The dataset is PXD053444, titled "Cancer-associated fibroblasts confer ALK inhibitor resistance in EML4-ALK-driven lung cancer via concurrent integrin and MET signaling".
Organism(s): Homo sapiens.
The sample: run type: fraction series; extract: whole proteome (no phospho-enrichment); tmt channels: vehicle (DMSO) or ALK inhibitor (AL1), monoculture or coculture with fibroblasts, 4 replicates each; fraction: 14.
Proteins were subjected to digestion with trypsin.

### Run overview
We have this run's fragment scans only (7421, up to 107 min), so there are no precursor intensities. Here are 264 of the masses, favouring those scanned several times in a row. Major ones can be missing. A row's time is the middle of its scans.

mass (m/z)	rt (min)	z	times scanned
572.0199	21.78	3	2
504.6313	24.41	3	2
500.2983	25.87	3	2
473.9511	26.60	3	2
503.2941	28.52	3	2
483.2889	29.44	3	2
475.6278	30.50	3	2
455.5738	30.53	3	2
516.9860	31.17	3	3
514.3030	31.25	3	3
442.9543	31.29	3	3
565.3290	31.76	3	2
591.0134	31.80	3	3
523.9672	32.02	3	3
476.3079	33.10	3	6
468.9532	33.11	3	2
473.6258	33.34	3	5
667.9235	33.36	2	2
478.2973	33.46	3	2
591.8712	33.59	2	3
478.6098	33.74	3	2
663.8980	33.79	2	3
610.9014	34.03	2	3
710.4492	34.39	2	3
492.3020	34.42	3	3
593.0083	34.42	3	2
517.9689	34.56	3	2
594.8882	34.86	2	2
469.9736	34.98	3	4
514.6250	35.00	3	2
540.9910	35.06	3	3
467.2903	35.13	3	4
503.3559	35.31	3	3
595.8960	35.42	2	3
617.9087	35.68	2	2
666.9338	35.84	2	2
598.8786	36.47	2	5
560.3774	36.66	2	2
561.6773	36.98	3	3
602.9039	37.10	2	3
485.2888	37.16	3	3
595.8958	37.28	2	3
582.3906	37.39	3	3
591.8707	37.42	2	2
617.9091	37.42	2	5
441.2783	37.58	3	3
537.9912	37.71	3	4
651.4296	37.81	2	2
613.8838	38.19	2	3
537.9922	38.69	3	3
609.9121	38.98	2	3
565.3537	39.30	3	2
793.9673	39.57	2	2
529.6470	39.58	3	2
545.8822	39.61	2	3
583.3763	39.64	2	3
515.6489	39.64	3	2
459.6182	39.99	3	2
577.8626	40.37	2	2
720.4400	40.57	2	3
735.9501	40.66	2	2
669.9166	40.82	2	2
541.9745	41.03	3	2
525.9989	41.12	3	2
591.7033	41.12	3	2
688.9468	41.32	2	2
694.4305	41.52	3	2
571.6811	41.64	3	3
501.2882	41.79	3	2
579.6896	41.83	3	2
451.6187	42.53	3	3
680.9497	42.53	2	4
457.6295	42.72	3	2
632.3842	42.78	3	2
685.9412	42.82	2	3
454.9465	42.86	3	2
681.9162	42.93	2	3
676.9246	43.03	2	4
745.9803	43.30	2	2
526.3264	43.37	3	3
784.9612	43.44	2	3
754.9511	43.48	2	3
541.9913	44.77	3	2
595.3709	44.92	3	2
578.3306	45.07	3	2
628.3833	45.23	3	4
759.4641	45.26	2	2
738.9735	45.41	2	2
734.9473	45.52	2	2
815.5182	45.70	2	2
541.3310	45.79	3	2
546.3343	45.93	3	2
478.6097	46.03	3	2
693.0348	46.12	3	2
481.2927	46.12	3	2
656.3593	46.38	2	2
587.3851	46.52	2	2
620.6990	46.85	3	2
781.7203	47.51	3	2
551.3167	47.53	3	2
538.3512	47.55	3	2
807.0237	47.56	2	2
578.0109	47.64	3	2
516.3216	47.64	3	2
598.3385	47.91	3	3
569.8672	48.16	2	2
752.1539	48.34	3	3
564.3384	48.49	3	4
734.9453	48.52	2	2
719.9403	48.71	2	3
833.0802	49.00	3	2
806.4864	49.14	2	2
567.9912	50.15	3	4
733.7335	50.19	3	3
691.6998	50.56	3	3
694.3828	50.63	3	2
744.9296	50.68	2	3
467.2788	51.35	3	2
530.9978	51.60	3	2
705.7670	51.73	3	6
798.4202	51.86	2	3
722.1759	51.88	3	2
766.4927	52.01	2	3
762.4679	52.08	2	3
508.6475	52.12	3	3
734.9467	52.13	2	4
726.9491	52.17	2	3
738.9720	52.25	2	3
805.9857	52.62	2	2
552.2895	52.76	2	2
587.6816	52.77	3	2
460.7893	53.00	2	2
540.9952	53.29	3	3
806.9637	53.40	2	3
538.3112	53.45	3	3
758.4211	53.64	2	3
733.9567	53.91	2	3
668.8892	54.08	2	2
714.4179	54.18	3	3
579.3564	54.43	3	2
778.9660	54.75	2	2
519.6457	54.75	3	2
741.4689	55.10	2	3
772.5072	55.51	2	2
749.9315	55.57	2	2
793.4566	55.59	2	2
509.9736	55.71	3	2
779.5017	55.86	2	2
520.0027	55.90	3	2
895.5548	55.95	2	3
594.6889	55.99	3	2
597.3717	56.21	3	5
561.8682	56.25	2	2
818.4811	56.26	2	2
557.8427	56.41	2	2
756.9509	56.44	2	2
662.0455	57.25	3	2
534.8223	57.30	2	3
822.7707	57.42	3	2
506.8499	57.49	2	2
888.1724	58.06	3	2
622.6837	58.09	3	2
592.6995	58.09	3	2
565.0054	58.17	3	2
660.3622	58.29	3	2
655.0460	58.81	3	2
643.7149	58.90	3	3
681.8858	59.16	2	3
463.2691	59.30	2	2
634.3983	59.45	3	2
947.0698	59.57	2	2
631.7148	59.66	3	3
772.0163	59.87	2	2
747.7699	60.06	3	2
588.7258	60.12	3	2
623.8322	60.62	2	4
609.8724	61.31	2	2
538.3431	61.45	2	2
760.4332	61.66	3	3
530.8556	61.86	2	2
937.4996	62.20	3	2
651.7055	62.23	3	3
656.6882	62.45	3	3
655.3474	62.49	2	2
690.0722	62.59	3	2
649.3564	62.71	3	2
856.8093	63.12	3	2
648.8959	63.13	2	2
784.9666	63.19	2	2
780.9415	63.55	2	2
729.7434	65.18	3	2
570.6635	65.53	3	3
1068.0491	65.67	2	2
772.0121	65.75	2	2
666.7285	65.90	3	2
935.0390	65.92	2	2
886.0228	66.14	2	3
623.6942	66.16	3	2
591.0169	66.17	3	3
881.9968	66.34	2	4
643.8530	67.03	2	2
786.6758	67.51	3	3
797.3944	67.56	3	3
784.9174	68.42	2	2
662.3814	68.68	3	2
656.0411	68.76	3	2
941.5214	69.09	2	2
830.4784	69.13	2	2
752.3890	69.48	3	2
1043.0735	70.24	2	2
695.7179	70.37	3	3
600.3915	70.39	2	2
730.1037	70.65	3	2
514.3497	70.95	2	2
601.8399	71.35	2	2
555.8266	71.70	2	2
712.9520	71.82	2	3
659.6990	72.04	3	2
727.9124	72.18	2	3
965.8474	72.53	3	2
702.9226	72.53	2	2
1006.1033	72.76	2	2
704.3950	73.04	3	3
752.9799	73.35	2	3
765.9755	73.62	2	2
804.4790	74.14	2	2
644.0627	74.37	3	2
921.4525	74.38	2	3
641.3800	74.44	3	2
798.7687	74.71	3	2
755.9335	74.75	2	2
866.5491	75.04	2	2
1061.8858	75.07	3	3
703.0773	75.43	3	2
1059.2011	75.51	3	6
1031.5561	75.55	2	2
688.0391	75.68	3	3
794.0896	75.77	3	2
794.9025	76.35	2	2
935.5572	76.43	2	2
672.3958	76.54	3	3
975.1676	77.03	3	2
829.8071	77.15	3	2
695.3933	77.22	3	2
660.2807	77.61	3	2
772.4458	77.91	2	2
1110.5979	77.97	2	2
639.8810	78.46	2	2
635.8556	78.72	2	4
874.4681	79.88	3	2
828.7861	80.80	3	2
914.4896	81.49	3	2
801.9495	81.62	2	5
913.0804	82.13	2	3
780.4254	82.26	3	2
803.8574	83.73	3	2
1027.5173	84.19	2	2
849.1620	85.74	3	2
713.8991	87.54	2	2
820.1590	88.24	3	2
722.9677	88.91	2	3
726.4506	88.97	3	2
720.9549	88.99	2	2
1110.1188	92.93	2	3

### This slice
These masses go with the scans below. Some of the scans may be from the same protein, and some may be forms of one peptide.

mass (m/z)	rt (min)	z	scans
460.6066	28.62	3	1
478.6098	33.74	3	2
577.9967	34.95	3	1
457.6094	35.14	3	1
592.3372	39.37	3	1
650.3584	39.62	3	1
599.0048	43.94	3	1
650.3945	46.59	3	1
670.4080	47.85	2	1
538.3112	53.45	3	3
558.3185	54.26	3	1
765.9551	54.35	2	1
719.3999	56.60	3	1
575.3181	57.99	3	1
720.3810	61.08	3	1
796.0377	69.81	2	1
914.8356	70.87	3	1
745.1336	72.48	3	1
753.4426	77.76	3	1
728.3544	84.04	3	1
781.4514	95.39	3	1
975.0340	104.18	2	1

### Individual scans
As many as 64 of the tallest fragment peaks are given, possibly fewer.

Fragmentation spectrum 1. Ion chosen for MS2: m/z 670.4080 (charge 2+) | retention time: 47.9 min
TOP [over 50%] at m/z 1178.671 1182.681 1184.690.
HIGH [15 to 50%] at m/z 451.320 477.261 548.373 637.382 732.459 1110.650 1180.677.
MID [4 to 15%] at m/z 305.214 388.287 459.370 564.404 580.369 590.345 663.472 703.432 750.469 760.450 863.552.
Leading candidate: (tmtpro)-GDILGEK(tmtpro)
ID confidence: very strong, 99%
Protein: E3 ubiquitin-protein ligase listerin (LTN1, O94822)
Assignments:
mz,ion
732.459,y4-18
451.320,y1
637.382,y3
477.261,b2
703.432,b4
305.214,intact tag
590.345,b3
863.552,y5
750.469,y4
760.450,b5
580.369,y2

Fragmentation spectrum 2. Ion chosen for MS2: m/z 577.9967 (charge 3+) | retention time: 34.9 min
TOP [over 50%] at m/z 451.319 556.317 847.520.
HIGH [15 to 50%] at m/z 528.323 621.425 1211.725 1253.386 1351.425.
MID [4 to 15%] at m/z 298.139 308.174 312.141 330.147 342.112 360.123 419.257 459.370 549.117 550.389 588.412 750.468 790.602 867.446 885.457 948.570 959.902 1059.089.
Leading candidate: (tmtpro)-NHPMTPEAVK(tmtpro)
ID confidence: very strong, 99%
Protein: Peroxisomal multifunctional enzyme type 2 (HSD17B4, P51659)
Assignments:
mz,ion
847.520,y5
556.317,b2
451.319,y1
621.425,y3
528.323,a2
550.389,y2
750.468,y4
948.570,y6
867.446,b5-18
419.257,b1
330.147,int PMT
885.457,b5
298.139,int PEA

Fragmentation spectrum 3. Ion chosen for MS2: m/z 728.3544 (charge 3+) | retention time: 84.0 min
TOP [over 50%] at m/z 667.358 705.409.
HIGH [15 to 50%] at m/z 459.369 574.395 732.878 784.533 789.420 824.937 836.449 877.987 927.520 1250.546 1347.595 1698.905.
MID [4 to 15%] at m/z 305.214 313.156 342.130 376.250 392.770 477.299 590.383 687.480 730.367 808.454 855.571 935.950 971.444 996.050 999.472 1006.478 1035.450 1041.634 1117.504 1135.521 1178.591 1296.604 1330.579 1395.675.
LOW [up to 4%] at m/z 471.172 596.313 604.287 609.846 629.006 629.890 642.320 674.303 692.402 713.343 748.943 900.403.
Leading candidate: (tmtpro)-ATLDMPDEEFRFNFF
ID confidence: very strong, 99%
Protein: UPF0488 protein C8orf33 (C8orf33, Q9H7E9)
Assignments:
mz,ion
705.409,b4
836.449,b5
1347.595,y10
1250.546,y9
1135.521,y8
1006.478,y7
935.950,b13^2
1330.579,y10-17
477.299,b2
313.156,y2
590.383,b3
1117.504,y8-18
376.250,b1
305.214,intact tag
808.454,a5
342.130,int PDE
730.367,y5
713.343,y5-17
471.172,int PDEE
674.303,y10^2

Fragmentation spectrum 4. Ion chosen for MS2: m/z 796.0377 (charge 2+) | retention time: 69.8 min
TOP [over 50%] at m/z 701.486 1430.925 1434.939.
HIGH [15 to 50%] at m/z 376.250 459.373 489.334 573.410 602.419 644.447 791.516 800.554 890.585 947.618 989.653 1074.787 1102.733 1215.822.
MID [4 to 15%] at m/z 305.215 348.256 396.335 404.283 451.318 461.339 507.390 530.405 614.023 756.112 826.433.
Leading candidate: no reliable match

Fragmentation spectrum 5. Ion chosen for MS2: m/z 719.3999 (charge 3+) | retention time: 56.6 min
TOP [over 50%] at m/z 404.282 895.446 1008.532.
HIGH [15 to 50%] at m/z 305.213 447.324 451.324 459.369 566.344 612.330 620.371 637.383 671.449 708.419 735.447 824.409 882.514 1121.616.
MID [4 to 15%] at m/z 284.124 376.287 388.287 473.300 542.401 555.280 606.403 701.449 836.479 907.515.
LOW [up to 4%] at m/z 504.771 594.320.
Leading candidate: (tmtpro)-GSYPDAILQAQAADK(tmtpro)
ID confidence: very strong, 99%
Protein: Plasminogen activator inhibitor 2 (SERPINB2, P05120)
Assignments:
mz,ion
895.446,b6
1008.532,b7
637.383,y3
612.330,b3
1121.616,b8
708.419,y4
566.344,y2
824.409,b5
305.213,intact tag
907.515,y6
836.479,y5
284.124,int PDA
594.320,b3-18

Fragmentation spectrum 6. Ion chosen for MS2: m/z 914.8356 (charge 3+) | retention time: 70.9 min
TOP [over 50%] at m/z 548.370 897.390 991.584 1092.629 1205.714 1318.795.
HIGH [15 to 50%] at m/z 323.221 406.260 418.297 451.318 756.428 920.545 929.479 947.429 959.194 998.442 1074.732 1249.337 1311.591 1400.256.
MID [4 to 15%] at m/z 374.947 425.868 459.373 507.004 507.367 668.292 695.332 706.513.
Leading candidate: (tmtpro)-TC(cam)ESDTLEALLLTASERPK(tmtpro)
ID confidence: very strong, 99%
Protein: UDP-glucose:glycoprotein glucosyltransferase 1 (UGGT1, Q9NYU2)
Assignments:
mz,ion
897.390,b5
1318.795,y9
1092.629,y7
1205.714,y8
548.370,y2
991.584,y6
920.545,y5
1311.591,b9
998.442,b6
451.318,y1
406.260,b1
695.332,b3

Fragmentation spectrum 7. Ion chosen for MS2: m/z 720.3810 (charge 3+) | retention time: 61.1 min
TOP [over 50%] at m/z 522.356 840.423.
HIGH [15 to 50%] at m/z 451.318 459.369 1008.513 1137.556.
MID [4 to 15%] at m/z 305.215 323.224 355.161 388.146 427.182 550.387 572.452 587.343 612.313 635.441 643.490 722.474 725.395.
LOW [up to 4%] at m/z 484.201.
Leading candidate: (tmtpro)-FC(cam)LDPAEGENSIAK(tmtpro)
ID confidence: very strong, 99%
Protein: Dystonin (DST, Q03001)
Assignments:
mz,ion
840.423,b4
522.356,y2
451.318,y1
1008.513,b6
1137.556,b7
635.441,y3
722.474,y4
355.161,int PAEG
305.215,intact tag
612.313,b2
725.395,b3
388.146,int GENS
484.201,int PAEGE

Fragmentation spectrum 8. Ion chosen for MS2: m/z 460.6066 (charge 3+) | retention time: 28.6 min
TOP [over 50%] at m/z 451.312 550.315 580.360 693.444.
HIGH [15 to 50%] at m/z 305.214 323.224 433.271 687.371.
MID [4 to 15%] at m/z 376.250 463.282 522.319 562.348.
Leading candidate: (tmtpro)-TGSHLEK(tmtpro)
ID confidence: strong, 85%
Other possibilities: other (very weak, 15%)
Protein: TBC1 domain family member 8B (TBC1D8B, Q0IIM8)
Assignments:
mz,ion
580.360,y2
550.315,b3
693.444,y3
687.371,b4
305.214,intact tag
522.319,a3
562.348,y2-18
463.282,b2

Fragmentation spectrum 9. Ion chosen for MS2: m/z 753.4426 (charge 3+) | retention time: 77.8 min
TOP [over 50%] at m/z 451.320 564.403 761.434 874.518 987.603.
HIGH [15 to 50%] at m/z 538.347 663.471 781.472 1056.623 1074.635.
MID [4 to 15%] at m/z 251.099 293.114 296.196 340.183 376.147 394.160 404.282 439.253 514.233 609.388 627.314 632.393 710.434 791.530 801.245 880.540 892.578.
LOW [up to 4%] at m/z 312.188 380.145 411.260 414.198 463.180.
Leading candidate: (tmtpro)-VEVELLSYETQVLK(tmtpro)
ID confidence: very strong, 99%
Protein: Dystonin (DST, Q03001)
Assignments:
mz,ion
564.403,y2
451.320,y1
987.603,b6
874.518,b5
761.434,b4
1056.623,b7-18
663.471,y3
1074.635,b7
892.578,y5
791.530,y4
293.114,int YE
632.393,b3
404.282,b1
376.147,int YET-18
394.160,int YET
380.145,int SYE

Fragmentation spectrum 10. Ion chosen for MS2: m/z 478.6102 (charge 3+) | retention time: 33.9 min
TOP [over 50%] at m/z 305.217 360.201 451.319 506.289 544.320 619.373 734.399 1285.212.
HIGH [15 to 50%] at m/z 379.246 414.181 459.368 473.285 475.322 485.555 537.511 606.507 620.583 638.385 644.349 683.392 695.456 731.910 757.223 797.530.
Leading candidate: (tmtpro)-SNLDRALGRQ
ID confidence: very strong, 99%
Protein: Isocitrate dehydrogenase [NADP], mitochondrial (IDH2, P48735)
Assignments:
mz,ion
544.320,y5
506.289,b2
734.399,b4
619.373,b3
360.201,y3
473.285,y4
683.392,y6-17

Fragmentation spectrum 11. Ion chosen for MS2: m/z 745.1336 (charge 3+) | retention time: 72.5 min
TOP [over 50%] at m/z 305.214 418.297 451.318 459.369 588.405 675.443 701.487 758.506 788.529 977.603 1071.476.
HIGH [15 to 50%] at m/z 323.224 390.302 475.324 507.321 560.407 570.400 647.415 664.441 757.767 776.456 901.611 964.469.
Leading candidate: (tmtpro)-LGLLGLANSLAIEGRK(tmtpro)
ID confidence: very strong, 99%
Protein: Peroxisomal multifunctional enzyme type 2 (HSD17B4, P51659)
Assignments:
mz,ion
451.318,y1
588.405,b3
305.214,intact tag
758.506,b5
418.297,b1
701.487,b4
977.603,y6
776.456,y4-17
475.324,b2
664.441,y3
647.415,y3-17
390.302,a1
560.407,a3

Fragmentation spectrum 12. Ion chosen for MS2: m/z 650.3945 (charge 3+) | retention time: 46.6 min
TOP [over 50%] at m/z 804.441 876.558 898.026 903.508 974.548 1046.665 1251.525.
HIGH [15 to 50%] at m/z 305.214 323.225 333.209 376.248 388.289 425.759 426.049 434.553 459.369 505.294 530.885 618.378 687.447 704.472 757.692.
Leading candidate: (tmtpro)-AELEGVAVTAPRK(tmtpro)
ID confidence: very strong, 99%
Protein: Coiled-coil domain-containing protein 9 (CCDC9, Q9Y3X0)
Assignments:
mz,ion
876.558,y5
1046.665,y7
804.441,b5
974.548,b7
903.508,b6
305.214,intact tag
376.248,b1
687.447,y3-17
505.294,b2
704.472,y3
618.378,b3

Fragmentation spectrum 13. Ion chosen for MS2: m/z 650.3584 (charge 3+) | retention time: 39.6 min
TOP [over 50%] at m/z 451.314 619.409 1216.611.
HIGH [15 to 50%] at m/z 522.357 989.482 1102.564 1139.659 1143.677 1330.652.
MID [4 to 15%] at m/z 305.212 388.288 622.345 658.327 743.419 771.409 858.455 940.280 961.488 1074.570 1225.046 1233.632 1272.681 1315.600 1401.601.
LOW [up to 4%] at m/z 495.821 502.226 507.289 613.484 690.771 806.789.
Leading candidate: SSNNVRISMINNPAK(tmtpro)
ID confidence: very strong, 99%
Protein: UDP-glucose:glycoprotein glucosyltransferase 1 (UGGT1, Q9NYU2)
Assignments:
mz,ion
619.409,y3
1216.611,b11
989.482,b9
522.357,y2
1102.564,b10
1330.652,b12
658.327,b6
961.488,a9
1074.570,a10
305.212,intact tag
771.409,b7
743.419,a7
502.226,b5

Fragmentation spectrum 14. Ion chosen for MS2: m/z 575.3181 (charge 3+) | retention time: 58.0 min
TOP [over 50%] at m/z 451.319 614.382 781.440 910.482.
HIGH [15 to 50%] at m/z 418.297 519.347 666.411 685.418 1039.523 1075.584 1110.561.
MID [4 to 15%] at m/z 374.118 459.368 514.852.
Leading candidate: (tmtpro)-LTFDEEAYK(tmtpro)
ID confidence: very strong, 99%
Protein: Protein HTATIP2 (HTATIP2, Q9BUP3)
Assignments:
mz,ion
451.319,y1
614.382,y2
910.482,b5
781.440,b4
1110.561,b7
418.297,b1
666.411,b3
1039.523,b6
519.347,b2
685.418,y3
374.118,int DEE

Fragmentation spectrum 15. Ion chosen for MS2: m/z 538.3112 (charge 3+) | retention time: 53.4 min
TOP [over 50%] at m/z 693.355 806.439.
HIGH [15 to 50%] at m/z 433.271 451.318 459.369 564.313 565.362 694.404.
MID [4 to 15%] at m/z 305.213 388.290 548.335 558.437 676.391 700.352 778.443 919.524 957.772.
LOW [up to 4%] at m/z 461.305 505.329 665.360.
Leading candidate: (tmtpro)-QMELLENK(tmtpro)
ID confidence: very strong, 99%
Protein: Protein HTATIP2 (HTATIP2, Q9BUP3)
Assignments:
mz,ion
693.355,b3
806.439,b4
565.362,y2
694.404,y3
451.318,y1
433.271,b1
564.313,b2
676.391,y3-18
305.213,intact tag
919.524,b5
548.335,y2-17
778.443,a4
665.360,a3

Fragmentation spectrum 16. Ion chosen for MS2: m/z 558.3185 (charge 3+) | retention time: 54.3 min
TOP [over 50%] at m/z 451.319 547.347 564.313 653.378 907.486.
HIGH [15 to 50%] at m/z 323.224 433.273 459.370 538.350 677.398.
Leading candidate: (tmtpro)-QMLTEIDSK(tmtpro)
ID confidence: very strong, 99%
Protein: Dystonin (DST, Q03001)
Assignments:
mz,ion
653.378,y3
907.486,b5
451.319,y1
564.313,b2
538.350,y2
677.398,b3
433.273,b1

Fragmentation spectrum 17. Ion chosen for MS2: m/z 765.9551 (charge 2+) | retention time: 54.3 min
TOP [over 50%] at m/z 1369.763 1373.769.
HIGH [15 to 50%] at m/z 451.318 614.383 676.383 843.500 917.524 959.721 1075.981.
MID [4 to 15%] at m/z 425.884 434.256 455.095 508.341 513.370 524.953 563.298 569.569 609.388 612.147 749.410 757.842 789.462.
Leading candidate: (tmtpro)-EELLQYK(tmtpro)
ID confidence: very strong, 99%
Protein: Dystonin (DST, Q03001)
Assignments:
mz,ion
451.318,y1
917.524,b5
676.383,b3
614.383,y2
789.462,b4
434.256,b1
563.298,b2

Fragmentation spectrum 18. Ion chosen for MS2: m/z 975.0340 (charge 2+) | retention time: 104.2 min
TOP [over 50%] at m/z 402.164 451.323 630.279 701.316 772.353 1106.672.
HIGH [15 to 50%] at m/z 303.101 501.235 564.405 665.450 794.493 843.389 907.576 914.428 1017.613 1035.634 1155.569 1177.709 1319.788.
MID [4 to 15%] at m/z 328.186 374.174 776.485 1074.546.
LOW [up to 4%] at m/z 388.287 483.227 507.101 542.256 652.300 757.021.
Leading candidate: (ac)-MEVVEAAAAQLETLK(tmtpro)
ID confidence: very strong, 99%
Protein: H/ACA ribonucleoprotein complex non-core subunit NAF1 (NAF1, Q96HR8)
Assignments:
mz,ion
451.323,y1
701.316,b6
772.353,b7
630.279,b5
1106.672,y7
402.164,b3
501.235,b4
843.389,b8
794.493,y4
1177.709,y8
907.576,y5
665.450,y3
1035.634,y6
914.428,b9
564.405,y2
303.101,b2
1155.569,b11
1319.788,y10
374.174,a3
776.485,y4-18
328.186,int EVV
483.227,b4-18

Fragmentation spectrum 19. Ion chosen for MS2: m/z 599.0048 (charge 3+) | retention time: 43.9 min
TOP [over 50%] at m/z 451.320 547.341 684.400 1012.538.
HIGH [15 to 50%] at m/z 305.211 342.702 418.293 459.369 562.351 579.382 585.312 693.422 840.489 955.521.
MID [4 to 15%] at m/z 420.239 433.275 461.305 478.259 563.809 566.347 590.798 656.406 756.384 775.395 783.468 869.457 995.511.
Leading candidate: (tmtpro)-IEHVGDFNQK(tmtpro)
ID confidence: very strong, 99%
Protein: Dystonin (DST, Q03001)
Assignments:
mz,ion
451.320,y1
547.341,b2
684.400,b3
1012.538,y6
693.422,y3
579.382,y2
840.489,b5
562.351,y2-17
955.521,b6
342.702,b3^2
478.259,b6^2
995.511,y6-17
783.468,b4
656.406,a3

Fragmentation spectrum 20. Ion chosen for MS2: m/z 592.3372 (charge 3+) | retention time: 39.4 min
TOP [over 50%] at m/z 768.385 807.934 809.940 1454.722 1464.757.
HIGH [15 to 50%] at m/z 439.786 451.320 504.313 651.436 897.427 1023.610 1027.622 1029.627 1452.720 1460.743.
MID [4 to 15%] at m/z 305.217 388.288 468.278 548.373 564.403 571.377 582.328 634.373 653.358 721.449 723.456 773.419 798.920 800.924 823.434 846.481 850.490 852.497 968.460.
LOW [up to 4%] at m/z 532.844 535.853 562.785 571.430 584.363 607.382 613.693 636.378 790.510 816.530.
Leading candidate: (tmtpro)-YNADEARSLK(tmtpro)
ID confidence: very strong, 99%
Protein: Eukaryotic translation initiation factor 1A, Y-chromosomal (EIF1AY, O14602) (or a close relative)
Assignments:
mz,ion
768.385,b4
897.427,b5
504.313,y6^2
451.320,y1
439.786,y5^2
651.436,y3
468.278,b1
305.217,intact tag
564.403,y2
653.358,b3
968.460,b6
790.510,y4-17
562.785,b7^2

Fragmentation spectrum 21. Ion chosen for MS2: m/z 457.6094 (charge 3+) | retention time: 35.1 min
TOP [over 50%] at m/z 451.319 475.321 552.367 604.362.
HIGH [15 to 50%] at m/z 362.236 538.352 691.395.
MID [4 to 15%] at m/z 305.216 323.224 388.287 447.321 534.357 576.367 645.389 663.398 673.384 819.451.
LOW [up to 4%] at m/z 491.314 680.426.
Leading candidate: (tmtpro)-GLESQTK(tmtpro)
ID confidence: very strong, 99%
Protein: Complement C4-A (C4A, P0C0L4) (or a close relative)
Assignments:
mz,ion
451.319,y1
604.362,b3
475.321,b2
552.367,y2
362.236,b1
691.395,b4
673.384,b4-18
305.216,intact tag
663.398,y3-17
447.321,a2
576.367,a3
819.451,b5
534.357,y2-18
680.426,y3

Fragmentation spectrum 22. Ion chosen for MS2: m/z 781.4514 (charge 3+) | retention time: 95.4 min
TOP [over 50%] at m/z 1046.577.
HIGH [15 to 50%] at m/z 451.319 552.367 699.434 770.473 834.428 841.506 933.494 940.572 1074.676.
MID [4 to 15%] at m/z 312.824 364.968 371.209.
Leading candidate: (tmtpro)-ANTNEVLWAVVAAFTK(tmtpro)
ID confidence: very strong, 99%
Protein: Golgi phosphoprotein 3 (GOLPH3, Q9H4A6)
Assignments:
mz,ion
1046.577,b7
699.434,y3
933.494,b6
834.428,b5
451.319,y1
552.367,y2
770.473,y4
940.572,y6
841.506,y5
371.209,int LWA

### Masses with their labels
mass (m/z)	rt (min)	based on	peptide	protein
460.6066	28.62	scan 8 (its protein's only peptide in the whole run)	(tmtpro)-TGSHLEK(tmtpro)	TBC1D8B (rests on one peptide)
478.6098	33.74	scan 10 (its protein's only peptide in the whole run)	(tmtpro)-SNLDRALGRQ	IDH2 (rests on one peptide)
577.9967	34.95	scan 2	(tmtpro)-NHPMTPEAVK(tmtpro)	HSD17B4
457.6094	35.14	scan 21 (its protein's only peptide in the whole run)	(tmtpro)-GLESQTK(tmtpro)	C4A (or a close relative) (rests on one peptide)
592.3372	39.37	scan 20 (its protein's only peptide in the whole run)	(tmtpro)-YNADEARSLK(tmtpro)	EIF1AY (or a close relative) (rests on one peptide)
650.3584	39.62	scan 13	SSNNVRISMINNPAK(tmtpro)	UGGT1
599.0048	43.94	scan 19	(tmtpro)-IEHVGDFNQK(tmtpro)	DST
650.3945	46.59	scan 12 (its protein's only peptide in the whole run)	(tmtpro)-AELEGVAVTAPRK(tmtpro)	CCDC9 (rests on one peptide)
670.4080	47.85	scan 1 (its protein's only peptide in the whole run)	(tmtpro)-GDILGEK(tmtpro)	LTN1 (rests on one peptide)
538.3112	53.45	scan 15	(tmtpro)-QMELLENK(tmtpro)	HTATIP2
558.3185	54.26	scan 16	(tmtpro)-QMLTEIDSK(tmtpro)	DST
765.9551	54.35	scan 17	(tmtpro)-EELLQYK(tmtpro)	DST
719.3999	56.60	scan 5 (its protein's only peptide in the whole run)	(tmtpro)-GSYPDAILQAQAADK(tmtpro)	SERPINB2 (rests on one peptide)
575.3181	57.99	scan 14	(tmtpro)-LTFDEEAYK(tmtpro)	HTATIP2
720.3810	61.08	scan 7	(tmtpro)-FC(cam)LDPAEGENSIAK(tmtpro)	DST
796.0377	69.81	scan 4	no label	-
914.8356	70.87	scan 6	(tmtpro)-TC(cam)ESDTLEALLLTASERPK(tmtpro)	UGGT1
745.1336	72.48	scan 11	(tmtpro)-LGLLGLANSLAIEGRK(tmtpro)	HSD17B4
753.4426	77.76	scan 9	(tmtpro)-VEVELLSYETQVLK(tmtpro)	DST
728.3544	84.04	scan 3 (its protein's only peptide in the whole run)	(tmtpro)-ATLDMPDEEFRFNFF	C8orf33 (rests on one peptide)
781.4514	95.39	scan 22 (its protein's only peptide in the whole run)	(tmtpro)-ANTNEVLWAVVAAFTK(tmtpro)	GOLPH3 (rests on one peptide)
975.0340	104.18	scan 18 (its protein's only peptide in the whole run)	(ac)-MEVVEAAAAQLETLK(tmtpro)	NAF1 (rests on one peptide)

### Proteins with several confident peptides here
- Scans 2 and 11: 2 peptides of Peroxisomal multifunctional enzyme type 2 (HSD17B4, P51659). These scans cover residues 169-184 and 261-270 of its 736 residues.
- Scans 6 and 13: 2 peptides of UDP-glucose:glycoprotein glucosyltransferase 1 (UGGT1, Q9NYU2). These scans cover residues 158-176 and 787-801 of its 1555 residues.
- Scans 7, 9, 16, 17 and 19: 5 peptides of Dystonin (DST, Q03001). These scans cover residues 855-861, 3294-3303, 4597-4605, 4983-4996 and 5738-5751 of its 7570 residues.
- Scans 14 and 15: 2 peptides of Protein HTATIP2 (HTATIP2, Q9BUP3). These scans cover residues 55-63 and 221-228 of its 242 residues.